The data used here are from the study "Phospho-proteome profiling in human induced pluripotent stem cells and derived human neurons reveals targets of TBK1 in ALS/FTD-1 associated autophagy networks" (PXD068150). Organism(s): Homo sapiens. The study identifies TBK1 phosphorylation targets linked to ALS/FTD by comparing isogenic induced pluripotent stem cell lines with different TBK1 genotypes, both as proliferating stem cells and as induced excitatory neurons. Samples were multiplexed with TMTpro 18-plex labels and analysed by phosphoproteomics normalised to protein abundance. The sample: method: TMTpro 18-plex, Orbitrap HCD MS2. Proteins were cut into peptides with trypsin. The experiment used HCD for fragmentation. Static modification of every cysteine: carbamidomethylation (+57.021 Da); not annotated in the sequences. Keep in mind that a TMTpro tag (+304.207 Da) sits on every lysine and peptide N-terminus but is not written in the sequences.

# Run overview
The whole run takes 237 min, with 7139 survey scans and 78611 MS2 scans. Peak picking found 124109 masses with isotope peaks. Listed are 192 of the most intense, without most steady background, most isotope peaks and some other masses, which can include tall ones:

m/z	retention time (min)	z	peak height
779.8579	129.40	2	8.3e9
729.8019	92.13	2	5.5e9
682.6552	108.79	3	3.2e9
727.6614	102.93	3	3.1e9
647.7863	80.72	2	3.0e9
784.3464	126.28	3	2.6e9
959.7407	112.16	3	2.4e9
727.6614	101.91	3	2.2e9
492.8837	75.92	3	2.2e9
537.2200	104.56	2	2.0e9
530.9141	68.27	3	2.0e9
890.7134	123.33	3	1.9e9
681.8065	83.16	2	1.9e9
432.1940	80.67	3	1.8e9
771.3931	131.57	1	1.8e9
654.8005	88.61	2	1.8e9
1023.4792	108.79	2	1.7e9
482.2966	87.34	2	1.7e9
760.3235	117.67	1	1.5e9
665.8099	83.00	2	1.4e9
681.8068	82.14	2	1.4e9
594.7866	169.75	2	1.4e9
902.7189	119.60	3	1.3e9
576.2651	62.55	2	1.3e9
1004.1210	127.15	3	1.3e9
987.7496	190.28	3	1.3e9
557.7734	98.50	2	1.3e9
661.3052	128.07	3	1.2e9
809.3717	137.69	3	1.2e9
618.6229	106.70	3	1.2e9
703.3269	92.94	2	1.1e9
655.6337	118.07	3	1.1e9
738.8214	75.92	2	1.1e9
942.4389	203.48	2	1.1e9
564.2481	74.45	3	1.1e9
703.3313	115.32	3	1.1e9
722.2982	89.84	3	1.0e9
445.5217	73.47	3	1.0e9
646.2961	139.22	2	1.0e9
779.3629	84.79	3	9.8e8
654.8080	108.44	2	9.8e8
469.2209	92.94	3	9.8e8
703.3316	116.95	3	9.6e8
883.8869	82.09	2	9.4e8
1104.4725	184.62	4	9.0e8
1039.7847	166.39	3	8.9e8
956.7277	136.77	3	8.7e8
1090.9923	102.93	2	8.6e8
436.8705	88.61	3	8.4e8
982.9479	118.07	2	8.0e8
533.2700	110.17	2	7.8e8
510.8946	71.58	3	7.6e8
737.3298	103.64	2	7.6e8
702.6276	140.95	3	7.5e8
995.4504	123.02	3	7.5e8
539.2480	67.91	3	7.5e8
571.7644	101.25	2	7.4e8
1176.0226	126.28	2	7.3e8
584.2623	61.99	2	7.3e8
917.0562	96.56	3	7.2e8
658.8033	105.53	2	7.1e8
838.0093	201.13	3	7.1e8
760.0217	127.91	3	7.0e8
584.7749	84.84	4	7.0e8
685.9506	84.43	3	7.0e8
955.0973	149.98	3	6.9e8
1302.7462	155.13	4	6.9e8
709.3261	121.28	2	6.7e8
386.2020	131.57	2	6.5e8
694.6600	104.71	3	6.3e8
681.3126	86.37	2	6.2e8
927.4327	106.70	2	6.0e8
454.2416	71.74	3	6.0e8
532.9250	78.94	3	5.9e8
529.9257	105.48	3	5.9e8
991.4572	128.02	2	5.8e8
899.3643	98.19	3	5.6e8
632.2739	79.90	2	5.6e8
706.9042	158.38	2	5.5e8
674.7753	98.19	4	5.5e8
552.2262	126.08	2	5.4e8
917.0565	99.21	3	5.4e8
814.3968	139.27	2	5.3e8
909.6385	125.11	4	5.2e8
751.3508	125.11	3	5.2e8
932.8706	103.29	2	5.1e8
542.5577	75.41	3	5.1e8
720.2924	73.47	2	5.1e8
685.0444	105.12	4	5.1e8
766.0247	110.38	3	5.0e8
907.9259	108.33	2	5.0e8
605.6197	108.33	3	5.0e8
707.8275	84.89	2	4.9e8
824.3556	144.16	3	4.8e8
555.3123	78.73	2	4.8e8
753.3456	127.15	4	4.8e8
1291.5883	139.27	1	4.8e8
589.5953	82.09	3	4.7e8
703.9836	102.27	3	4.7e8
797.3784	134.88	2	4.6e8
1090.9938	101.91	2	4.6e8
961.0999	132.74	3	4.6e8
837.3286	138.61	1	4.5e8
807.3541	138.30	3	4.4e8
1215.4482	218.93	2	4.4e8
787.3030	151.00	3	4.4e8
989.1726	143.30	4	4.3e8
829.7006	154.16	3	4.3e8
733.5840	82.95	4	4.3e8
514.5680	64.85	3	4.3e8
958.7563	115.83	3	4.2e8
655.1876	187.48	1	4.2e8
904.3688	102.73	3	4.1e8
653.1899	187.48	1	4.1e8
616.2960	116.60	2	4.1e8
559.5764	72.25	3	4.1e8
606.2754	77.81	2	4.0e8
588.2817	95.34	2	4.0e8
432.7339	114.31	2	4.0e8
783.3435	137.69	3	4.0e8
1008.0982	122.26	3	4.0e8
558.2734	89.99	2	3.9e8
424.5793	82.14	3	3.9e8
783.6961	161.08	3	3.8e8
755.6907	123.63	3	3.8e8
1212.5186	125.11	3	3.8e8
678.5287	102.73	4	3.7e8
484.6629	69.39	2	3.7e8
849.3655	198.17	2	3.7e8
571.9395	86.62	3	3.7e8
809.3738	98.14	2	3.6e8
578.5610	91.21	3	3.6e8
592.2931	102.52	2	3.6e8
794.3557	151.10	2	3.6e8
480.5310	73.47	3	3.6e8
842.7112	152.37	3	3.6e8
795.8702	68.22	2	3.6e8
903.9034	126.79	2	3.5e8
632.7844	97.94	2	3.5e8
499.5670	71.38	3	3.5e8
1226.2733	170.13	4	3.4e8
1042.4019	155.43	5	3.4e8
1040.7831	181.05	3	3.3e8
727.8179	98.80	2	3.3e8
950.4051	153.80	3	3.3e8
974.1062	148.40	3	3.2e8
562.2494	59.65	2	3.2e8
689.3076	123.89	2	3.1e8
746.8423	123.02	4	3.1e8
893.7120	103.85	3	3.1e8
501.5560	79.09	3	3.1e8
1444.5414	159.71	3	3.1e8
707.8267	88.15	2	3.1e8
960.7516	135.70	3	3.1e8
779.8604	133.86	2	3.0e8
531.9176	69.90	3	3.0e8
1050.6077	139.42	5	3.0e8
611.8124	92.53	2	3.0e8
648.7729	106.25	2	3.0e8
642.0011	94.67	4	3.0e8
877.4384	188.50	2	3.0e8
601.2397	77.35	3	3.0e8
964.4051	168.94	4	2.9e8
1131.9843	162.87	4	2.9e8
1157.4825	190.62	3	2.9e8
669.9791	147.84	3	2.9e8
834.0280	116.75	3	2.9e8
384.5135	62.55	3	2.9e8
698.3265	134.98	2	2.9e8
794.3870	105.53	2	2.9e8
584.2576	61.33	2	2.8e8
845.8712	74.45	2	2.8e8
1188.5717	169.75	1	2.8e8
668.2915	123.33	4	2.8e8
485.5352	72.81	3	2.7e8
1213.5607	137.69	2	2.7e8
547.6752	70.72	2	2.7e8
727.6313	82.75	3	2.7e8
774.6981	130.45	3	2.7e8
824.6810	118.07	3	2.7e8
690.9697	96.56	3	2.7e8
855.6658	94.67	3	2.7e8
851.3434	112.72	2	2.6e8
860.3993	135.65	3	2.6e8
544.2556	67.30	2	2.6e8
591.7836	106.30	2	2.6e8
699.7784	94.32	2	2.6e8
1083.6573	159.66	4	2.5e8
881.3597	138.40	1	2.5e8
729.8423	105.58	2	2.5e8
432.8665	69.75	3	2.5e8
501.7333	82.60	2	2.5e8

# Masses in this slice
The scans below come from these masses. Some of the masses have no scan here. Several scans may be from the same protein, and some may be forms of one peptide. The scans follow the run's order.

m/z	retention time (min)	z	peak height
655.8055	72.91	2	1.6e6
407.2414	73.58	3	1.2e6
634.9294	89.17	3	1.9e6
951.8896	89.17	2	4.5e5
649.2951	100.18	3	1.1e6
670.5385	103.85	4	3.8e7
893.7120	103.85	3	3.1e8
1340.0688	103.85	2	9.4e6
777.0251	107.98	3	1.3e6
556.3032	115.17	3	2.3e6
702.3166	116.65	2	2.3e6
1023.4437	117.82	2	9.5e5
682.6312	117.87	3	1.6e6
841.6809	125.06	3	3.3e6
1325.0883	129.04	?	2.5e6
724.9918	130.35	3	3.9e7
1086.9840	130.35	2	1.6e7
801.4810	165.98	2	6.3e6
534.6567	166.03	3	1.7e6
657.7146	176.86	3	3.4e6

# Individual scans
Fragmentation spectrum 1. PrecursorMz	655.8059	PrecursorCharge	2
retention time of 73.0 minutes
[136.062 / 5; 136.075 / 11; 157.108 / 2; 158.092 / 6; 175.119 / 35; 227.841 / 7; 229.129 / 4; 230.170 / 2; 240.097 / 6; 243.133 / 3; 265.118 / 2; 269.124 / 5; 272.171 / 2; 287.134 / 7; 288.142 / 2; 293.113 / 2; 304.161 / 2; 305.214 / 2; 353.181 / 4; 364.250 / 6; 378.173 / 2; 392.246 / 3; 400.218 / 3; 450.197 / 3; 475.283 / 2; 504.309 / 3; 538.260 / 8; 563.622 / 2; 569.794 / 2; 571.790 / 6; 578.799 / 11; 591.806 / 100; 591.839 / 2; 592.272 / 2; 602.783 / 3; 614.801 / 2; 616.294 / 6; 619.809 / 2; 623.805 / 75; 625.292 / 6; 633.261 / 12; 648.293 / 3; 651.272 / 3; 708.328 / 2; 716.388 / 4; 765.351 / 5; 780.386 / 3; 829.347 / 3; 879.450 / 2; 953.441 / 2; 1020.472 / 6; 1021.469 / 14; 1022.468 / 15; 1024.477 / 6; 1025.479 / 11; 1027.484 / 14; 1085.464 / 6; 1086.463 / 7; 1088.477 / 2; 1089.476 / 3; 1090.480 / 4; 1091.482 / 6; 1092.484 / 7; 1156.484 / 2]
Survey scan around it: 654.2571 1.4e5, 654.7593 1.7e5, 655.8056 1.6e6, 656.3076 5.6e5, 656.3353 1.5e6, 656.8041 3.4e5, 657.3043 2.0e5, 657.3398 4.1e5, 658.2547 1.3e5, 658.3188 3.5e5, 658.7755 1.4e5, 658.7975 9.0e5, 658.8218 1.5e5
Candidate sequences: {"SM[Oxidation]M[Oxidation]SAYER": "99%"}
Protein: Protein SON (SON, P18583)
Fragment matches: 136.075 -> immonium Y | 157.108 -> y1-H2O | 158.092 -> y1-NH3 | 175.119 -> y1 | 287.134 -> y2-NH3 | 304.161 -> y2 | 305.214 -> intact tag | 364.250 -> a1 | 392.246 -> b1 | 450.197 -> y3-NH3 | 475.283 -> b2-CH4SO | 538.260 -> y4 | 623.805 -> precursor-CH4SO²⁺ | 625.292 -> y5 | 708.328 -> y6-CH4SO | 780.386 -> b5-CH4SO

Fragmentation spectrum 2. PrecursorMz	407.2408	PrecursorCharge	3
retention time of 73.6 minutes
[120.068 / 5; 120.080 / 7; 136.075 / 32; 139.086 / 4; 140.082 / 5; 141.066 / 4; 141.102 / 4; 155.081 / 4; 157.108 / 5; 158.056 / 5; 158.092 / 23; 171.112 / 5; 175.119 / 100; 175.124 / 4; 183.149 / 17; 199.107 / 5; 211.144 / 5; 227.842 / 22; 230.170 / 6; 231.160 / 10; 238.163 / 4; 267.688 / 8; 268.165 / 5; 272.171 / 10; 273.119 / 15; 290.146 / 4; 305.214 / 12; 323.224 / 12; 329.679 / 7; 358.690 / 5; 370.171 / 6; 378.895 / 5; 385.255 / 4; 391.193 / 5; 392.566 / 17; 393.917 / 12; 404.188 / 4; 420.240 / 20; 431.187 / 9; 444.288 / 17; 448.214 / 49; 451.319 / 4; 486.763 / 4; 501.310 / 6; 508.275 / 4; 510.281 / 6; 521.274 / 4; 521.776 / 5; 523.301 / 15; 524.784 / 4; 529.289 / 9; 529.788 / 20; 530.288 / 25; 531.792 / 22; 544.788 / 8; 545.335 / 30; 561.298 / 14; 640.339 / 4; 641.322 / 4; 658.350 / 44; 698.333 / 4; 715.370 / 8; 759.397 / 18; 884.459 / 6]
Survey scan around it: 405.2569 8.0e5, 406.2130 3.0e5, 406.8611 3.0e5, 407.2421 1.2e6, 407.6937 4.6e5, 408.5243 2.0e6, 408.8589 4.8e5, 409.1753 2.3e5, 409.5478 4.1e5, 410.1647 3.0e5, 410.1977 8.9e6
Candidate sequences: {"RTPIGTDR": "99%"}
Protein: Tyrosine-protein kinase BAZ1B (BAZ1B, Q9UIG0)
Fragment matches: 157.108 -> y1-H2O | 158.092 -> y1-NH3 | 171.112 -> IG internal | 175.119 -> y1 | 183.149 -> PI-CO internal | 199.107 -> TP internal | 211.144 -> PI internal | 231.160 -> b1²⁺ | 268.165 -> PIG internal | 273.119 -> y2-NH3 | 290.146 -> y2 | 305.214 -> intact tag | 329.679 -> y6²⁺ | 391.193 -> y3 | 431.187 -> y4-NH3 | 448.214 -> y4 | 523.301 -> b7²⁺ | 545.335 -> b2-NH3 | 561.298 -> y5 | 640.339 -> y6-H2O | 641.322 -> y6-NH3 | 658.350 -> y6 | 759.397 -> y7

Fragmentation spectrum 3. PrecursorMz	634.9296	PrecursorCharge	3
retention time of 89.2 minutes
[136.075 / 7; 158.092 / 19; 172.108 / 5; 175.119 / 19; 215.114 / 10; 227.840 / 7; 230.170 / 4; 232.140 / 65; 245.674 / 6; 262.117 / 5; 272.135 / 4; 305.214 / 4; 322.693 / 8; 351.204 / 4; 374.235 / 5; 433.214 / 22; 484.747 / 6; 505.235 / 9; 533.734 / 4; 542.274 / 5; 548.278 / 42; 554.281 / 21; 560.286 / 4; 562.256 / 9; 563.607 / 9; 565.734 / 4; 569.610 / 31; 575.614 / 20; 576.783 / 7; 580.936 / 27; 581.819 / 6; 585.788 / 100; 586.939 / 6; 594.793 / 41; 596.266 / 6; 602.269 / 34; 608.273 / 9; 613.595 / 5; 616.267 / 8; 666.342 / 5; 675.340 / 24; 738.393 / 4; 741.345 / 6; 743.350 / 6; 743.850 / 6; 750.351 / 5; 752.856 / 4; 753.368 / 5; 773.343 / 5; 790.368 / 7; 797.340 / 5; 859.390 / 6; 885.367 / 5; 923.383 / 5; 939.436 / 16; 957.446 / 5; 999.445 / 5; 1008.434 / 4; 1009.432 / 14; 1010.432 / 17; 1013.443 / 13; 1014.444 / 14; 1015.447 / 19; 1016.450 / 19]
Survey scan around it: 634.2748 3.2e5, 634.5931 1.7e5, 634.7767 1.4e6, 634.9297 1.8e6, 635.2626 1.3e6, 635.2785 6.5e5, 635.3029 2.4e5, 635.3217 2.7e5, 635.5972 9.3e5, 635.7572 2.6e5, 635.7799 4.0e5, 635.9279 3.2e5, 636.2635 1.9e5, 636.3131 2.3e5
Candidate sequences: {"GRGS[Phospho]GM[Oxidation]S[Phospho]DLEGSGGR": "99%"}
Protein: Proline-rich protein 5 (PRR5, P85299)
Fragment matches: 158.092 -> y1-NH3 | 175.119 -> y1 | 215.114 -> y2-NH3 | 232.140 -> y2 | 272.135 -> y3-NH3 | 305.214 -> intact tag | 322.693 -> b4-H3PO4²⁺ | 351.204 -> b5-H3PO4²⁺ | 433.214 -> y5 | 562.256 -> y6 | 565.734 -> b8-H3PO4²⁺ | 602.269 -> precursor-H3PO4³⁺ | 613.595 -> precursor-CH4SO³⁺ | 675.340 -> y7 | 773.343 -> y8-NH3 | 790.368 -> y8 | 859.390 -> y9-H3PO4

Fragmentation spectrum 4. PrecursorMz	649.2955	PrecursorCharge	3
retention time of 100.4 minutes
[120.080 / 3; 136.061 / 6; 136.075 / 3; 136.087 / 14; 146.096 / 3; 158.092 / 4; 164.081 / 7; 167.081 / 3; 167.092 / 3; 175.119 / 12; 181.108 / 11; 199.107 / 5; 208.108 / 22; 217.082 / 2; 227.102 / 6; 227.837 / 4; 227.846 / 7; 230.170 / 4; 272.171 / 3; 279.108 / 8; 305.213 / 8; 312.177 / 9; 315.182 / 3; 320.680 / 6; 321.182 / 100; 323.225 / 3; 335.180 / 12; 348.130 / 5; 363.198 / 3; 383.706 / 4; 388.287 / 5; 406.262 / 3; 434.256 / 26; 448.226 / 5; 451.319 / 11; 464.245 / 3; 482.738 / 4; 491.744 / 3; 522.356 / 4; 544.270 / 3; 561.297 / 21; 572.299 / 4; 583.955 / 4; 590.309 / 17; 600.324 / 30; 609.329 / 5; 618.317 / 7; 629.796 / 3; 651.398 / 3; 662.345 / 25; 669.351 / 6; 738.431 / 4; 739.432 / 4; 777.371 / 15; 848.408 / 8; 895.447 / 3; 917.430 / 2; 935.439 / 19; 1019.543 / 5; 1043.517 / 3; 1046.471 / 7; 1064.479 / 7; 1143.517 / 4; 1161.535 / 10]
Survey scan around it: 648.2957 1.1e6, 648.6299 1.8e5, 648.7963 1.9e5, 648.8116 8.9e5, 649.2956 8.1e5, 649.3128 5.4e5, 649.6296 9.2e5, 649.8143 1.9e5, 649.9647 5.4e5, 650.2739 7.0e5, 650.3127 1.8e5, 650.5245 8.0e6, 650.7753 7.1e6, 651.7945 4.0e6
Candidate sequences: {"ESS[Phospho]PPESADTPTSTR": "85%", "ES[Phospho]SPPESADTPTSTR": "15%"}
The peaks do not settle the modification site.
Protein: Proliferation marker protein Ki-67 (MKI67, P46013)
Fragment matches (top candidate): 158.092 -> y1-NH3 | 175.119 -> y1 | 305.213 -> intact tag | 363.198 -> y3 | 406.262 -> a1 | 434.256 -> b1 | 464.245 -> y4 | 544.270 -> y5-NH3 | 561.297 -> y5 | 590.309 -> b3-H3PO4 | 629.796 -> y12²⁺ | 662.345 -> y6 | 777.371 -> y7 | 848.408 -> y8 | 917.430 -> y9-H2O | 935.439 -> y9 | 1046.471 -> y10-H2O | 1064.479 -> y10 | 1143.517 -> y11-H2O | 1161.535 -> y11

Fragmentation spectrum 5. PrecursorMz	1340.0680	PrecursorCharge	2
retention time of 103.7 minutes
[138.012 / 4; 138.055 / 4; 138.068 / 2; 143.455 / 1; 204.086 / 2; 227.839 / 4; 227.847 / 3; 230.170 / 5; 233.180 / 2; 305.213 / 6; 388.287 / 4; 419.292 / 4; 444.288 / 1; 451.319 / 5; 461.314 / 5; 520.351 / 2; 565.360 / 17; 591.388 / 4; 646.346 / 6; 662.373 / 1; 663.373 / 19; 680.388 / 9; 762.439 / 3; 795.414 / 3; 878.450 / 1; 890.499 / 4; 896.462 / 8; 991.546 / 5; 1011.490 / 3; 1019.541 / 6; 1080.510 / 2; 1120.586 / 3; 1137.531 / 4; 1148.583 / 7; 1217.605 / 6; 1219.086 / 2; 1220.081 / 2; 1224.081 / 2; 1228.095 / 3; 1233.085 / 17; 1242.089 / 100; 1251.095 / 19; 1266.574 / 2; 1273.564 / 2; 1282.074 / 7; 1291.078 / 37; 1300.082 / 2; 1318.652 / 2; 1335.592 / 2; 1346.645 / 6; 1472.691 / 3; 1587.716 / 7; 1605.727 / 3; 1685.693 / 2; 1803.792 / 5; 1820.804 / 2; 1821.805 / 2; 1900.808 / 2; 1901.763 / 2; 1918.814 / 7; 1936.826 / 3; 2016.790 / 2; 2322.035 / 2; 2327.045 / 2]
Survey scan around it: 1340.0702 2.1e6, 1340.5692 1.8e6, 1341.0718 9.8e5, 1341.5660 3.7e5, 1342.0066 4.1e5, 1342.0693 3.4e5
Candidate sequences: {"RSDVQEES[Phospho]EGS[Phospho]DTDDNK": "98%"}
Protein: Tyrosine-protein kinase BAZ1B (BAZ1B, Q9UIG0)
Fragment matches: 305.213 -> intact tag | 451.319 -> y1 | 461.314 -> b1 | 520.351 -> a2 | 565.360 -> y2 | 646.346 -> b3-NH3 | 662.373 -> y3-H2O | 663.373 -> b3 | 680.388 -> y3 | 762.439 -> b4 | 795.414 -> y4 | 878.450 -> y5-H2O | 890.499 -> b5 | 896.462 -> y5 | 991.546 -> a6 | 1011.490 -> y6 | 1019.541 -> b6 | 1080.510 -> y7-H3PO4 | 1120.586 -> a7 | 1137.531 -> y8-H3PO4 | 1148.583 -> b7 | 1217.605 -> b8-H3PO4 | 1266.574 -> y9-H3PO4 | 1291.078 -> precursor-H3PO4²⁺ | 1346.645 -> b9-H3PO4 | 1685.693 -> b12-H3PO4 | 1901.763 -> b14-H3PO4

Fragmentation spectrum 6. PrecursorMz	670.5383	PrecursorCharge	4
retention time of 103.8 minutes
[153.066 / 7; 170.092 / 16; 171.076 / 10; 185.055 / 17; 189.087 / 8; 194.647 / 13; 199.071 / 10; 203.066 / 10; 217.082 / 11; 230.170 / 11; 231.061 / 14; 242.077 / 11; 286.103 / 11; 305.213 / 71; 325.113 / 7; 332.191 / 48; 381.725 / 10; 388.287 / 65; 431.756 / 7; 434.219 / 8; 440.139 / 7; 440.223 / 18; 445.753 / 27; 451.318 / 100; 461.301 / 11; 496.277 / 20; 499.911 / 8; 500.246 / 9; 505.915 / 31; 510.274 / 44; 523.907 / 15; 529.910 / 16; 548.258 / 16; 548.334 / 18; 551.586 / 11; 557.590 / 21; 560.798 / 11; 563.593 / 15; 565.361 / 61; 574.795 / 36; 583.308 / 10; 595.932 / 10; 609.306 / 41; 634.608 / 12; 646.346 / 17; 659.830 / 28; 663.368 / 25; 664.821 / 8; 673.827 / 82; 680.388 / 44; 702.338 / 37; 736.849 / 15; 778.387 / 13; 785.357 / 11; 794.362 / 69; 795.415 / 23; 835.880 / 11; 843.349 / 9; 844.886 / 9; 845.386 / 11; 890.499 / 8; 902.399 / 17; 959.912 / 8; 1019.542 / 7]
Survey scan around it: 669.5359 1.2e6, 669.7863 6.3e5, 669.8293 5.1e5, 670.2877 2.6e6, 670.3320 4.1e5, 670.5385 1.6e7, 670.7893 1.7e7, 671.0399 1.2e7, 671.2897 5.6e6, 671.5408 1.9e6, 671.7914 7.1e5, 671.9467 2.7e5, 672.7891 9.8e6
The same neutral mass as scan 5, at another charge and at about the same time. Recurring here: scan 5's b3, b5, b6, y1, y2, y3 and y4.
Candidate sequences: {"RSDVQEES[Phospho]EGS[Phospho]DTDDNK": "85%", "RSDVQEES[Phospho]EGSDT[Phospho]DDNK": "15%"}
The peaks do not settle the modification site.
Protein: Tyrosine-protein kinase BAZ1B (BAZ1B, Q9UIG0)
Fragment matches (top candidate): 185.055 -> SD-H2O internal | 189.087 -> DT-CO internal | 199.071 -> DT-H2O internal | 203.066 -> SD internal | 217.082 -> DT internal | 231.061 -> DD internal | 305.213 -> intact tag | 332.191 -> b3²⁺ | 381.725 -> b4²⁺ | 440.223 -> y5-NH3²⁺ | 445.753 -> b5²⁺ | 451.318 -> y1 | 510.274 -> b6²⁺ | 548.334 -> y2-NH3 | 565.361 -> y2 | 574.795 -> b7²⁺ | 609.306 -> b8-H3PO4²⁺ | 646.346 -> b3-NH3 | 663.368 -> b3 | 673.827 -> b9-H3PO4²⁺ | 680.388 -> y3 | 702.338 -> b10-H3PO4²⁺ | 778.387 -> y4-NH3 | 795.415 -> y4 | 843.349 -> b12-H3PO4²⁺ | 890.499 -> b5 | 1019.542 -> b6

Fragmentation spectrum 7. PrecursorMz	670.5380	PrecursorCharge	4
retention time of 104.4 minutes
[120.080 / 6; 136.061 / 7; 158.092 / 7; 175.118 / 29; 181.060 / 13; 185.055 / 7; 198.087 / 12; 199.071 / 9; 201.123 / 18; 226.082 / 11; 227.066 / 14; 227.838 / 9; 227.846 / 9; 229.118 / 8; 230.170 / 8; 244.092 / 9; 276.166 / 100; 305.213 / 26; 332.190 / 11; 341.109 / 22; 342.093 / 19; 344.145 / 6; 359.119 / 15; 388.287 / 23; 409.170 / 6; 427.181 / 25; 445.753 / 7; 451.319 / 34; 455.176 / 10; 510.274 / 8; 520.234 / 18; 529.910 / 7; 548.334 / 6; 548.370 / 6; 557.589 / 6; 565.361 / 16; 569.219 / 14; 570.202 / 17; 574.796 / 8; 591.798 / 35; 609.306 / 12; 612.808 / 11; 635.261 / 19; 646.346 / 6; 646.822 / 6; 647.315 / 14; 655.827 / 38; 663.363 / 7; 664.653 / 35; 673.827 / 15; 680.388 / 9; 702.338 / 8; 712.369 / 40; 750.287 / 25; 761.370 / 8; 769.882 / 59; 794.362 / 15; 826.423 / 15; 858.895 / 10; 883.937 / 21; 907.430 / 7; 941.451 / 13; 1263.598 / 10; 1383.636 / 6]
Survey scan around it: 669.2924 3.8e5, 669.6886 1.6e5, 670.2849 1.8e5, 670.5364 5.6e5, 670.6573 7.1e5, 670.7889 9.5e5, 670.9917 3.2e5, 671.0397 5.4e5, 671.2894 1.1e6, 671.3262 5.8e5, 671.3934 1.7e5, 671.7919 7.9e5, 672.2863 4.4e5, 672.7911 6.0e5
The same precursor as scan 6. Shared peaks include scan 6's b3²⁺, b5²⁺, b6²⁺, b7²⁺, y1, y2 and y3.
Candidate sequences: {"RSDVQEES[Phospho]EGS[Phospho]DTDDNK": "50%", "RSDVQEES[Phospho]EGSDT[Phospho]DDNK": "40%"}
The peaks do not settle the modification site.
Protein: Tyrosine-protein kinase BAZ1B (BAZ1B, Q9UIG0)
Fragment matches (top candidate): 305.213 -> intact tag | 332.190 -> b3²⁺ | 445.753 -> b5²⁺ | 451.319 -> y1 | 510.274 -> b6²⁺ | 548.334 -> y2-NH3 | 565.361 -> y2 | 574.796 -> b7²⁺ | 609.306 -> b8-H3PO4²⁺ | 646.346 -> b3-NH3 | 673.827 -> b9-H3PO4²⁺ | 680.388 -> y3 | 702.338 -> b10-H3PO4²⁺

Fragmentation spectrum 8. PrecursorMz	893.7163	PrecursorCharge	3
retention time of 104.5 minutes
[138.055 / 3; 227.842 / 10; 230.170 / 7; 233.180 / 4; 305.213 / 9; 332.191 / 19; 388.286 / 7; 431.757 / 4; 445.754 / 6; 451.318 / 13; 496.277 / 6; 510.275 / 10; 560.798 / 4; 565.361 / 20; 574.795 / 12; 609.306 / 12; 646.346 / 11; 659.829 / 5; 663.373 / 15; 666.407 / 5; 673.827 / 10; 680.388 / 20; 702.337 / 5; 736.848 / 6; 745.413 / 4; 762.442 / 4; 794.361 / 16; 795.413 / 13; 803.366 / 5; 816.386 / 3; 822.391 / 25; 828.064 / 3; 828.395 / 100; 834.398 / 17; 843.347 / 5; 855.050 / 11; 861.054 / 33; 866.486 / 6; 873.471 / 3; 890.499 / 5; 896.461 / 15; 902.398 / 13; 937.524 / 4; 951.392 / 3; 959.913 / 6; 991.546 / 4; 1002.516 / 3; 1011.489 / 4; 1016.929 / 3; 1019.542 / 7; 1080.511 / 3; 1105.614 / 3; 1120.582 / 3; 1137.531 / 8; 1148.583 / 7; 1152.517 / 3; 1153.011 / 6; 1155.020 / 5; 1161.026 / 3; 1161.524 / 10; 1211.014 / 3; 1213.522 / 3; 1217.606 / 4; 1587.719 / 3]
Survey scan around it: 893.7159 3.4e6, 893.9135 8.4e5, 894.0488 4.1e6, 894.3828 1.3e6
Same neutral mass as scan 6, in a different charge state. Recurring here: scan 6's b5²⁺, b6, b6²⁺, b7²⁺, y1, y2, y3 and y4.
Candidate sequences: {"RSDVQEES[Phospho]EGS[Phospho]DTDDNK": "99%"}
Protein: Tyrosine-protein kinase BAZ1B (BAZ1B, Q9UIG0)
Fragment matches: 305.213 -> intact tag | 332.191 -> b3²⁺ | 445.754 -> b5²⁺ | 451.318 -> y1 | 510.275 -> b6²⁺ | 565.361 -> y2 | 574.795 -> b7²⁺ | 609.306 -> b8-H3PO4²⁺ | 646.346 -> b3-NH3 | 663.373 -> b3 | 673.827 -> b9-H3PO4²⁺ | 680.388 -> y3 | 702.337 -> b10-H3PO4²⁺ | 745.413 -> b4-NH3 | 762.442 -> b4 | 795.413 -> y4 | 843.347 -> b12-H3PO4²⁺ | 861.054 -> precursor-H3PO4³⁺ | 873.471 -> b5-NH3 | 890.499 -> b5 | 896.461 -> y5 | 951.392 -> b14-H3PO4²⁺ | 991.546 -> a6 | 1002.516 -> b6-NH3 | 1011.489 -> y6 | 1019.542 -> b6 | 1080.511 -> y7-H3PO4 | 1120.582 -> a7 | 1137.531 -> y8-H3PO4 | 1148.583 -> b7 | 1217.606 -> b8-H3PO4

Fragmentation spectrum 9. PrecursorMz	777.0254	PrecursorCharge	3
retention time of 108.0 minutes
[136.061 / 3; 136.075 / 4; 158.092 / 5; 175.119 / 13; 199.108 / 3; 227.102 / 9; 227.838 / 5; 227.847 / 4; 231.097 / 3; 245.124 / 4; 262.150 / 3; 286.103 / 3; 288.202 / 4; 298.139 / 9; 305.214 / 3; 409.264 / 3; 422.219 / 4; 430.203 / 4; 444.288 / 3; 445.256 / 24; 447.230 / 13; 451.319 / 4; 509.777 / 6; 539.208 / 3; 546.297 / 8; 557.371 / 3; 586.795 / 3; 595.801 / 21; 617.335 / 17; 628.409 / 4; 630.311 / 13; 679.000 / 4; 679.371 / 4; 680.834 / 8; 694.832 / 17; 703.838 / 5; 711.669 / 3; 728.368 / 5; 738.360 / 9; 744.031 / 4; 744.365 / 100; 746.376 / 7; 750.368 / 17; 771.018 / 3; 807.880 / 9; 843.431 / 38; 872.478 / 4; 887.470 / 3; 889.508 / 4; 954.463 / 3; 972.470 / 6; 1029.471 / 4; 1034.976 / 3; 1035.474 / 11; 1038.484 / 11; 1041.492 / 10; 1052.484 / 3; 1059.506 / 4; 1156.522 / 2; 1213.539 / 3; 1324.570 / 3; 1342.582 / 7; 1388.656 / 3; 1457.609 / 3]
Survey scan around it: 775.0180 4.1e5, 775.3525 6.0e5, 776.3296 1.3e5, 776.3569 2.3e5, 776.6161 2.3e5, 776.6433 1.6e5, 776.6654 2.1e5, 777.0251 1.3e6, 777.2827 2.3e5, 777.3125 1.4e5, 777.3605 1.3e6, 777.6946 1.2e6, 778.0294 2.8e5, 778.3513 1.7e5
Candidate sequences: {"RLAEDEGDS[Phospho]EPEAVGQSR": "99%"}
Protein: Tyrosine-protein kinase BAZ1B (BAZ1B, Q9UIG0)
Fragment matches: 158.092 -> y1-NH3 | 175.119 -> y1 | 199.108 -> EP-CO internal | 227.102 -> EP internal | 245.124 -> y2-NH3 | 262.150 -> y2 | 298.139 -> PEA internal | 305.214 -> intact tag | 422.219 -> y8²⁺ | 430.203 -> y4-NH3 | 445.256 -> b5²⁺ | 447.230 -> y4 | 509.777 -> b6²⁺ | 546.297 -> y5 | 557.371 -> b2-NH3 | 586.795 -> b8-H2O²⁺ | 595.801 -> b8²⁺ | 617.335 -> y6 | 628.409 -> b3-NH3 | 630.311 -> b9-H3PO4²⁺ | 694.832 -> b10-H3PO4²⁺ | 728.368 -> y7-H2O | 744.365 -> precursor-H3PO4³⁺ | 746.376 -> y7 | 771.018 -> precursor-H2O³⁺ | 807.880 -> b12-H3PO4²⁺ | 843.431 -> y8 | 872.478 -> b5-NH3 | 889.508 -> b5 | 954.463 -> y9-H2O | 972.470 -> y9 | 1041.492 -> y10-H3PO4 | 1156.522 -> y11-H3PO4 | 1213.539 -> y12-H3PO4 | 1342.582 -> y13-H3PO4 | 1388.656 -> b10-H3PO4 | 1457.609 -> y14-H3PO4

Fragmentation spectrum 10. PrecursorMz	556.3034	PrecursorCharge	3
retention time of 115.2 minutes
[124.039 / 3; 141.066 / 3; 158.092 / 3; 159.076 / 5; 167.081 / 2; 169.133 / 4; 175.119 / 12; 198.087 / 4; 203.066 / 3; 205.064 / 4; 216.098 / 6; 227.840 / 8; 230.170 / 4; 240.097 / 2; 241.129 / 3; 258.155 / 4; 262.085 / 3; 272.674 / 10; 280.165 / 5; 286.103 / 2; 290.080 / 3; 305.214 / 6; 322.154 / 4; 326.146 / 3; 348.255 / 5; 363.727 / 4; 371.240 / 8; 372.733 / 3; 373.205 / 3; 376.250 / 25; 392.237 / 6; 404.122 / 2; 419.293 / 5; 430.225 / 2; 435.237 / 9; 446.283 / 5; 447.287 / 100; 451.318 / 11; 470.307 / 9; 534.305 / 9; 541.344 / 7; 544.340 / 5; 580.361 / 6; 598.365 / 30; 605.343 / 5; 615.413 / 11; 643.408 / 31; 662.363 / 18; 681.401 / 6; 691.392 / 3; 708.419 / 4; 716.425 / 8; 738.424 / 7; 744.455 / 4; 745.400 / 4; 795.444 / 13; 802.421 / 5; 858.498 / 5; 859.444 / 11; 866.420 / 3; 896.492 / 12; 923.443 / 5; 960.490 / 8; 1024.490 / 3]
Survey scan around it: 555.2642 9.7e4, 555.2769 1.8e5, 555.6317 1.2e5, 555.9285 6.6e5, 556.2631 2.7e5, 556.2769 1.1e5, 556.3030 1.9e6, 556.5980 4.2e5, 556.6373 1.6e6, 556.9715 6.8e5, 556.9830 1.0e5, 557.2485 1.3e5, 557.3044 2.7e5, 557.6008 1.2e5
Candidate sequences: {"AAPVTGGM[Oxidation]GAVLM[Oxidation]R": "99%"}
Protein: Protein SON (SON, P18583)
Fragment matches: 141.066 -> TG-H2O internal | 158.092 -> y1-NH3 | 159.076 -> TG internal | 175.119 -> y1 | 198.087 -> TGG-H2O internal | 205.064 -> GM[Oxidation] internal | 216.098 -> TGG internal | 258.155 -> y2-CH4SO | 262.085 -> GGM[Oxidation] internal | 305.214 -> intact tag | 322.154 -> y2 | 348.255 -> a1 | 371.240 -> y3-CH4SO | 376.250 -> b1 | 419.293 -> a2 | 435.237 -> y3 | 447.287 -> b2 | 470.307 -> y4-CH4SO | 534.305 -> y4 | 541.344 -> y5-CH4SO | 544.340 -> b3 | 598.365 -> y6-CH4SO | 605.343 -> y5 | 615.413 -> a4 | 643.408 -> b4 | 662.363 -> y6 | 744.455 -> b5 | 745.400 -> y7-CH4SO | 802.421 -> y8-CH4SO | 858.498 -> b7 | 859.444 -> y9-CH4SO | 866.420 -> y8 | 923.443 -> y9 | 960.490 -> y10-CH4SO | 1024.490 -> y10

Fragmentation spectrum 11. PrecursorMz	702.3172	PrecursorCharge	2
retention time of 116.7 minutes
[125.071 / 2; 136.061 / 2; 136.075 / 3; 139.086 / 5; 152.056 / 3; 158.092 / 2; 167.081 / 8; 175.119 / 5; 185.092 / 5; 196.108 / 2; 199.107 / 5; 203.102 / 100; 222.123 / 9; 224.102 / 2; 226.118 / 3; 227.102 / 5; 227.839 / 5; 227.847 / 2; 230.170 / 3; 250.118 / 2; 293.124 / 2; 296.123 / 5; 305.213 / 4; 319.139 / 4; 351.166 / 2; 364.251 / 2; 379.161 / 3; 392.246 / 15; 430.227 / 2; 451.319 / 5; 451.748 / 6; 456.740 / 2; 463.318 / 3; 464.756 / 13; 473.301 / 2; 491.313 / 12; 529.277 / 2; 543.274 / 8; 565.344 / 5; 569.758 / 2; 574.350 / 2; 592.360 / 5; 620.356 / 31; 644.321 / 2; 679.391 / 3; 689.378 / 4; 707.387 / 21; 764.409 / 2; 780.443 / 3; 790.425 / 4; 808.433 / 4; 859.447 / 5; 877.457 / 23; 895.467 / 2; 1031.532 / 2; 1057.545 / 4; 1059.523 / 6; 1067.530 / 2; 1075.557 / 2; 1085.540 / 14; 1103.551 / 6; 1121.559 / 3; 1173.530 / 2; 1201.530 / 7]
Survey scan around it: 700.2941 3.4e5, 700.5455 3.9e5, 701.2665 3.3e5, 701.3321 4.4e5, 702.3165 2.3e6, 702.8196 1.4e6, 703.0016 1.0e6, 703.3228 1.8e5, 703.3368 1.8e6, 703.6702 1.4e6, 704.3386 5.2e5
Candidate sequences: {"SVESTS[Phospho]PEPS": "98%"}
Protein: Protein SON (SON, P18583)
Fragment matches: 185.092 -> y2-H2O | 199.107 -> PE-CO internal | 203.102 -> y2 | 227.102 -> PE internal | 305.213 -> intact tag | 364.251 -> a1 | 392.246 -> b1 | 463.318 -> a2 | 473.301 -> b2-H2O | 491.313 -> b2 | 592.360 -> a3 | 620.356 -> b3 | 679.391 -> a4 | 689.378 -> b4-H2O | 707.387 -> b4 | 780.443 -> a5 | 790.425 -> b5-H2O | 808.433 -> b5 | 877.457 -> b6-H3PO4 | 1103.551 -> b8-H3PO4 | 1173.530 -> a8 | 1201.530 -> b8

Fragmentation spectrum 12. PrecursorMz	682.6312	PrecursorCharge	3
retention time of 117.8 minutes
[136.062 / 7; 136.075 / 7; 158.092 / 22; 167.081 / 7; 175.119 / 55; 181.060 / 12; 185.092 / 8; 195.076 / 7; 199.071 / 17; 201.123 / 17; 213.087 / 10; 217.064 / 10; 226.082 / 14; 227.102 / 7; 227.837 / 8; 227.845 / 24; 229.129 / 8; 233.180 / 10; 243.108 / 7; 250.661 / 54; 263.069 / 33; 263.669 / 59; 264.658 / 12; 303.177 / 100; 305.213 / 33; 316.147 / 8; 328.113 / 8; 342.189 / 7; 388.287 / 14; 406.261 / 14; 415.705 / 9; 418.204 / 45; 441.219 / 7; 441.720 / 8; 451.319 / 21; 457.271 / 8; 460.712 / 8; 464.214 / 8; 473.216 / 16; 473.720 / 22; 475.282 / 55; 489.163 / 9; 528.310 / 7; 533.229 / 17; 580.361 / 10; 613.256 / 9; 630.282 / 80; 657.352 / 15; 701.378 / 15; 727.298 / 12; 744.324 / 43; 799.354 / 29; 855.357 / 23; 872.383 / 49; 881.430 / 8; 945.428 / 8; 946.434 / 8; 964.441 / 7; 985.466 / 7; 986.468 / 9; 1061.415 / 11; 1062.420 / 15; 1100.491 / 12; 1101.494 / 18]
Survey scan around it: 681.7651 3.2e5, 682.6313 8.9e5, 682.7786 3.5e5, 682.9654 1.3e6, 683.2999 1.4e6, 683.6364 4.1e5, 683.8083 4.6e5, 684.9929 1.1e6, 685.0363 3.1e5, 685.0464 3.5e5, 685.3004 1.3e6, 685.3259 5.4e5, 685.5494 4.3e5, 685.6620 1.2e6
Candidate sequences: {"TS[Phospho]PEM[Oxidation]DIQNPDDGAR": "99%"}
Protein: Proliferation marker protein Ki-67 (MKI67, P46013)
Fragment matches: 158.092 -> y1-NH3 | 175.119 -> y1 | 185.092 -> PD-CO internal | 213.087 -> PD internal | 227.102 -> PE internal | 229.129 -> y2-NH3 | 243.108 -> QN internal | 263.069 -> M[Oxidation]D internal | 303.177 -> y3 | 305.213 -> intact tag | 328.113 -> PDD internal | 406.261 -> b1 | 418.204 -> y4 | 475.282 -> b2-H3PO4 | 489.163 -> PEM[Oxidation]D internal | 533.229 -> y5 | 613.256 -> y6-NH3 | 630.282 -> y6 | 701.378 -> b4-H3PO4 | 727.298 -> y7-NH3 | 744.324 -> y7 | 799.354 -> b4 | 855.357 -> y8-NH3 | 872.383 -> y8 | 985.466 -> y9 | 986.468 -> y9 iso1 | 1061.415 -> b6 | 1100.491 -> y10

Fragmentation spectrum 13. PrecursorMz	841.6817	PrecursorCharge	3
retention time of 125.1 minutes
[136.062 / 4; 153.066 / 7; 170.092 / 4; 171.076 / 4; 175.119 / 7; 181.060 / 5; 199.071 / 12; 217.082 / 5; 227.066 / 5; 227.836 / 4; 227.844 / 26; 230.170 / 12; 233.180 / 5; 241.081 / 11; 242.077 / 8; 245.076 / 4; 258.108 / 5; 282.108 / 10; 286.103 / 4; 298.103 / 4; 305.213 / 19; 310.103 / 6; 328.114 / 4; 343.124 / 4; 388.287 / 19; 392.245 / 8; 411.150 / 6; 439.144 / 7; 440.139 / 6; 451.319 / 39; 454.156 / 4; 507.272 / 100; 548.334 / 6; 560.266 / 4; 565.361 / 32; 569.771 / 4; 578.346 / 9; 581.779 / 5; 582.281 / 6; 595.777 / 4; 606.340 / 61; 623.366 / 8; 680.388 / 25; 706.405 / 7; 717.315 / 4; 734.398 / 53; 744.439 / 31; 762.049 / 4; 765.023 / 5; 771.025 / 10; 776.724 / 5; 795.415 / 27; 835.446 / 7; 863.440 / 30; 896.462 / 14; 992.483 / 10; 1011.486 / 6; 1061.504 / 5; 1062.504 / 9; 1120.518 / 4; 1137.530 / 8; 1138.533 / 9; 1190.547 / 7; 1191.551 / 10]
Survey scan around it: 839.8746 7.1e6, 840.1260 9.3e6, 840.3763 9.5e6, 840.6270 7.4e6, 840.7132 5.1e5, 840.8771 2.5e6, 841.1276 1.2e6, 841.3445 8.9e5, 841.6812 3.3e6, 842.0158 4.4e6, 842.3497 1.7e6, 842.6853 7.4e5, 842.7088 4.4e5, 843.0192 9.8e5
Against scan 5, the neutral mass is about 156.10 Da lighter. Shared peaks include scan 5's y1, y2, y3, y4, y5 and y6. Moved by the same mass: scan 5's b3 to 507.272 (b2 here), b4 to 606.340 (b3 here), b5 to 734.398 (b4 here), b6 to 863.440 (b5 here), b7 to 992.483 (b6 here).
Candidate sequences: {"SDVQEES[Phospho]EGS[Phospho]DTDDNK": "99%"}
Protein: Tyrosine-protein kinase BAZ1B (BAZ1B, Q9UIG0)
Fragment matches: 199.071 -> DT-H2O internal | 217.082 -> DT internal | 258.108 -> QE internal | 305.213 -> intact tag | 392.245 -> b1 | 451.319 -> y1 | 507.272 -> b2 | 548.334 -> y2-NH3 | 565.361 -> y2 | 578.346 -> a3 | 606.340 -> b3 | 680.388 -> y3 | 706.405 -> a4 | 734.398 -> b4 | 795.415 -> y4 | 835.446 -> a5 | 863.440 -> b5 | 896.462 -> y5 | 992.483 -> b6 | 1011.486 -> y6 | 1061.504 -> b7-H3PO4 | 1137.530 -> y8-H3PO4 | 1138.533 -> y8-H3PO4 iso1 | 1190.547 -> b8-H3PO4

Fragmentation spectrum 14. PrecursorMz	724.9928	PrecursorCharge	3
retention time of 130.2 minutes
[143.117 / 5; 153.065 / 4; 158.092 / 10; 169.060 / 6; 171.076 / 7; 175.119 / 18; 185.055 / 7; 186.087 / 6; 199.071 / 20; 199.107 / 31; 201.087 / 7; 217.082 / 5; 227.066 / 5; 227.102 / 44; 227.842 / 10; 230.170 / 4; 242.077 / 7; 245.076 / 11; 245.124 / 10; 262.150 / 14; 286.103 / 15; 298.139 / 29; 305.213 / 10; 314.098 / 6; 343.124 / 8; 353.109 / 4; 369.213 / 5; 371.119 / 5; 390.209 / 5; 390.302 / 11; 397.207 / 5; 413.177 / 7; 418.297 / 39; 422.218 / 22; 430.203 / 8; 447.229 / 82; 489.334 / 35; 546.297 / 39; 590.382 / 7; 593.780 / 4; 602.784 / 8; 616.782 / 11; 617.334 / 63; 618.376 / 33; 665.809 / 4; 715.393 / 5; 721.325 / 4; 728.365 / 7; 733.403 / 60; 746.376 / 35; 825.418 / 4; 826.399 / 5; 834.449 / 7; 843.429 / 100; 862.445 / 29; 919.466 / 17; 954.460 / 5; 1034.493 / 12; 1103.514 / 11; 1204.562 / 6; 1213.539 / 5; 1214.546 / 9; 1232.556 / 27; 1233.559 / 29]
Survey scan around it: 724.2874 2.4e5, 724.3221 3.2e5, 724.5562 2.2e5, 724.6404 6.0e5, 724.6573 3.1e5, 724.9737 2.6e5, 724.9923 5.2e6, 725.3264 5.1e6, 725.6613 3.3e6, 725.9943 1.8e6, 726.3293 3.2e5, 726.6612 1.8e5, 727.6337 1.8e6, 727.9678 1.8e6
Compared with scan 9, the neutral mass is about 156.10 Da lighter. Recurring here: scan 9's y1, y2, y4, y5, y6, y7, y8 and y8²⁺. Shifted by that mass: that scan's b5 to 733.403 (b4 here).
Candidate sequences: {"LAEDEGDS[Phospho]EPEAVGQSR": "99%"}
Protein: Tyrosine-protein kinase BAZ1B (BAZ1B, Q9UIG0)
Fragment matches: 158.092 -> y1-NH3 | 175.119 -> y1 | 186.087 -> GQ internal | 199.107 -> EP-CO internal | 201.087 -> AE internal | 217.082 -> ED-CO internal | 227.066 -> ED-H2O internal | 227.102 -> EP internal | 245.076 -> ED internal | 245.124 -> y2-NH3 | 262.150 -> y2 | 298.139 -> PEA internal | 305.213 -> intact tag | 390.209 -> y3 | 390.302 -> a1 | 397.207 -> PEAV internal | 418.297 -> b1 | 422.218 -> y8²⁺ | 430.203 -> y4-NH3 | 447.229 -> y4 | 489.334 -> b2 | 546.297 -> y5 | 590.382 -> a3 | 617.334 -> y6 | 618.376 -> b3 | 715.393 -> b4-H2O | 728.365 -> y7-H2O | 733.403 -> b4 | 746.376 -> y7 | 825.418 -> y8-H2O | 826.399 -> y8-NH3 | 834.449 -> a5 | 843.429 -> y8 | 862.445 -> b5 | 919.466 -> b6 | 954.460 -> y9-H2O | 1034.493 -> b7 | 1103.514 -> b8-H3PO4 | 1213.539 -> y12-H3PO4 | 1232.556 -> b9-H3PO4 | 1233.559 -> b9-H3PO4 iso1

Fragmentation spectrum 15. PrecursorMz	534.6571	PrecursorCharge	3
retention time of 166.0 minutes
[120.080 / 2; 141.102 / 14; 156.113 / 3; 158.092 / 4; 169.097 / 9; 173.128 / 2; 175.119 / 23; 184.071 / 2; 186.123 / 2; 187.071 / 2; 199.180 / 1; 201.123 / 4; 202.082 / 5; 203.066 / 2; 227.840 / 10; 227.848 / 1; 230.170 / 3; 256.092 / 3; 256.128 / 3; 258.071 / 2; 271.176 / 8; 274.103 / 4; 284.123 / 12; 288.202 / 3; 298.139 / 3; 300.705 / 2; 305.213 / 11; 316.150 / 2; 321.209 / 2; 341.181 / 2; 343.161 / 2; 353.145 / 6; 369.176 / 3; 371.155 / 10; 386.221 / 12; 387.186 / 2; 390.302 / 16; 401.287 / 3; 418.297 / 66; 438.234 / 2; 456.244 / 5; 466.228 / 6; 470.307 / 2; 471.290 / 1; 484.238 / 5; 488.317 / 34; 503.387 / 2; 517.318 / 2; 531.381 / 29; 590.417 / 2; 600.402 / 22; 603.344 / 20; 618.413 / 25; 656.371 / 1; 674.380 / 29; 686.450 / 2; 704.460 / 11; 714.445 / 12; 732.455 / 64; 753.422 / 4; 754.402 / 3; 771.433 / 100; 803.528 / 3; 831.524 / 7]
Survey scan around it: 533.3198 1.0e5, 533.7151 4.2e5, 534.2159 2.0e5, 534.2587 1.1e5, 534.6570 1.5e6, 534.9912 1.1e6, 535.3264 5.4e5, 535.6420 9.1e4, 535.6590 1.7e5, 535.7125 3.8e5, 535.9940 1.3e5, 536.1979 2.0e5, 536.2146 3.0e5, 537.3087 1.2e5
Candidate sequences: {"IISNVPADSLIR": "99%"}
Protein: Tyrosine-protein kinase BAZ1B (BAZ1B, Q9UIG0)
Fragment matches: 141.102 -> PA-CO internal | 158.092 -> y1-NH3 | 169.097 -> PA internal | 173.128 -> IS-CO internal | 175.119 -> y1 | 184.071 -> SN-H2O internal | 187.071 -> AD internal | 201.123 -> IS internal | 202.082 -> SN internal | 203.066 -> DS internal | 256.092 -> ADS-H2O internal | 271.176 -> y2-NH3 | 274.103 -> ADS internal | 284.123 -> PAD internal | 288.202 -> y2 | 298.139 -> DSL-H2O internal | 305.213 -> intact tag | 316.150 -> DSL internal | 371.155 -> PADS internal | 386.221 -> y7²⁺ | 387.186 -> ADSL internal | 390.302 -> a1 | 401.287 -> y3 | 418.297 -> b1 | 470.307 -> y4-H2O | 471.290 -> y4-NH3 | 484.238 -> PADSL internal | 488.317 -> y4 | 503.387 -> a2 | 531.381 -> b2 | 590.417 -> a3 | 600.402 -> b3-H2O | 603.344 -> y5 | 618.413 -> b3 | 656.371 -> y6-H2O | 674.380 -> y6 | 704.460 -> a4 | 714.445 -> b4-H2O | 732.455 -> b4 | 753.422 -> y7-H2O | 754.402 -> y7-NH3 | 771.433 -> y7 | 803.528 -> a5 | 831.524 -> b5

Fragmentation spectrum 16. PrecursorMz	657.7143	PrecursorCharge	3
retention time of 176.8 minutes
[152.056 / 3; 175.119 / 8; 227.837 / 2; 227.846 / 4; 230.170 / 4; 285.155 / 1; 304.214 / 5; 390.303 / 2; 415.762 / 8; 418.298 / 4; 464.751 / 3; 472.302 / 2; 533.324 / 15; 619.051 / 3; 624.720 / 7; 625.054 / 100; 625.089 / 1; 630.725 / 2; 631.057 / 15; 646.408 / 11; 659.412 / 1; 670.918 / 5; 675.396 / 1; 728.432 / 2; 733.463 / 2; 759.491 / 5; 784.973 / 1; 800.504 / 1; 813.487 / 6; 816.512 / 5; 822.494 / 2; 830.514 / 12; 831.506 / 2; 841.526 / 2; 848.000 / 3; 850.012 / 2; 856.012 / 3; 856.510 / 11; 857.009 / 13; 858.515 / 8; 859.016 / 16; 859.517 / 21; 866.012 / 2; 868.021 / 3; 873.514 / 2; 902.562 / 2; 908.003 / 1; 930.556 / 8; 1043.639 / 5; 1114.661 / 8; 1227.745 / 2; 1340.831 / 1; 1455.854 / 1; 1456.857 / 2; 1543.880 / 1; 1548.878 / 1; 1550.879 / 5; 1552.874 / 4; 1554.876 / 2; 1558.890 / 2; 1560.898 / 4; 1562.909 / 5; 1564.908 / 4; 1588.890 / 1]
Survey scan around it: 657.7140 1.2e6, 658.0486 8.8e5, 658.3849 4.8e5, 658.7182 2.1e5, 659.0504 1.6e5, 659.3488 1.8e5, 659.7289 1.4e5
Candidate sequences: {"LDLLGNLPGS[Phospho]KR": "99%"}
Protein: Proliferation marker protein Ki-67 (MKI67, P46013)
Fragment matches: 175.119 -> y1 | 285.155 -> LGN internal | 304.214 -> y2²⁺ | 390.303 -> a1 | 415.762 -> y5-H3PO4²⁺ | 418.298 -> b1 | 464.751 -> y5²⁺ | 472.302 -> y6-H3PO4²⁺ | 533.324 -> b2 | 625.054 -> precursor-H3PO4³⁺ | 646.408 -> b3 | 670.918 -> y10-H3PO4²⁺ | 728.432 -> y11-H3PO4²⁺ | 733.463 -> y4-H3PO4 | 759.491 -> b4 | 816.512 -> b5 | 830.514 -> y5-H3PO4 | 902.562 -> a6 | 930.556 -> b6 | 1043.639 -> b7 | 1114.661 -> y8-H3PO4 | 1227.745 -> y9-H3PO4 | 1340.831 -> y10-H3PO4 | 1455.854 -> y11-H3PO4 | 1456.857 -> y11-H3PO4 iso1

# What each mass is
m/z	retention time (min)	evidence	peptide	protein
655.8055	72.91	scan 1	SM[Oxidation]M[Oxidation]SAYER	SON
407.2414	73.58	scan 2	RTPIGTDR	BAZ1B
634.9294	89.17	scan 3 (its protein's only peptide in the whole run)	GRGS[Phospho]GM[Oxidation]S[Phospho]DLEGSGGR	PRR5 (rests on one peptide)
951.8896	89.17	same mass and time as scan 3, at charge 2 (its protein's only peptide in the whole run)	GRGS[Phospho]GM[Oxidation]S[Phospho]DLEGSGGR	PRR5 (rests on one peptide)
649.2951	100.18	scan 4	ESS[Phospho]PPESADTPTSTR (site uncertain)	MKI67
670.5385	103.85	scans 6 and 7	RSDVQEES[Phospho]EGS[Phospho]DTDDNK (site uncertain)	BAZ1B
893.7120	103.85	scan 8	RSDVQEES[Phospho]EGS[Phospho]DTDDNK	BAZ1B
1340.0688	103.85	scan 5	RSDVQEES[Phospho]EGS[Phospho]DTDDNK	BAZ1B
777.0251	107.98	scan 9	RLAEDEGDS[Phospho]EPEAVGQSR	BAZ1B
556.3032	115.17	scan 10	AAPVTGGM[Oxidation]GAVLM[Oxidation]R	SON
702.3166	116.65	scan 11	SVESTS[Phospho]PEPS	SON
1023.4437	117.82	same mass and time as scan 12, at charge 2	TS[Phospho]PEM[Oxidation]DIQNPDDGAR	MKI67
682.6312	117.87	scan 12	TS[Phospho]PEM[Oxidation]DIQNPDDGAR	MKI67
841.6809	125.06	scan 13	SDVQEES[Phospho]EGS[Phospho]DTDDNK	BAZ1B
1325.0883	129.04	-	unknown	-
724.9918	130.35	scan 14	LAEDEGDS[Phospho]EPEAVGQSR	BAZ1B
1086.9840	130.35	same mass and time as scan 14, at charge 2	LAEDEGDS[Phospho]EPEAVGQSR	BAZ1B
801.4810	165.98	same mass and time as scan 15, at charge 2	IISNVPADSLIR	BAZ1B
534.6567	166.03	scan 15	IISNVPADSLIR	BAZ1B
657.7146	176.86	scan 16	LDLLGNLPGS[Phospho]KR	MKI67

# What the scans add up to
- Scans 1, 10 and 11: 3 peptides of Protein SON (SON, P18583). These scans cover residues 278-287, 1032-1039 and 2301-2314 of its 2426 residues.
- Scans 2, 5, 6, 7, 8, 9, 13, 14 and 15: 6 peptides of Tyrosine-protein kinase BAZ1B (BAZ1B, Q9UIG0). These scans cover residues 232-243, 698-714, 900-907 and 1460-1477 of its 1483 residues.
- Scans 4, 12 and 16: 3 peptides of Proliferation marker protein Ki-67 (MKI67, P46013). These scans cover residues 1374-1388, 1928-1939 and 3127-3141 of its 3256 residues.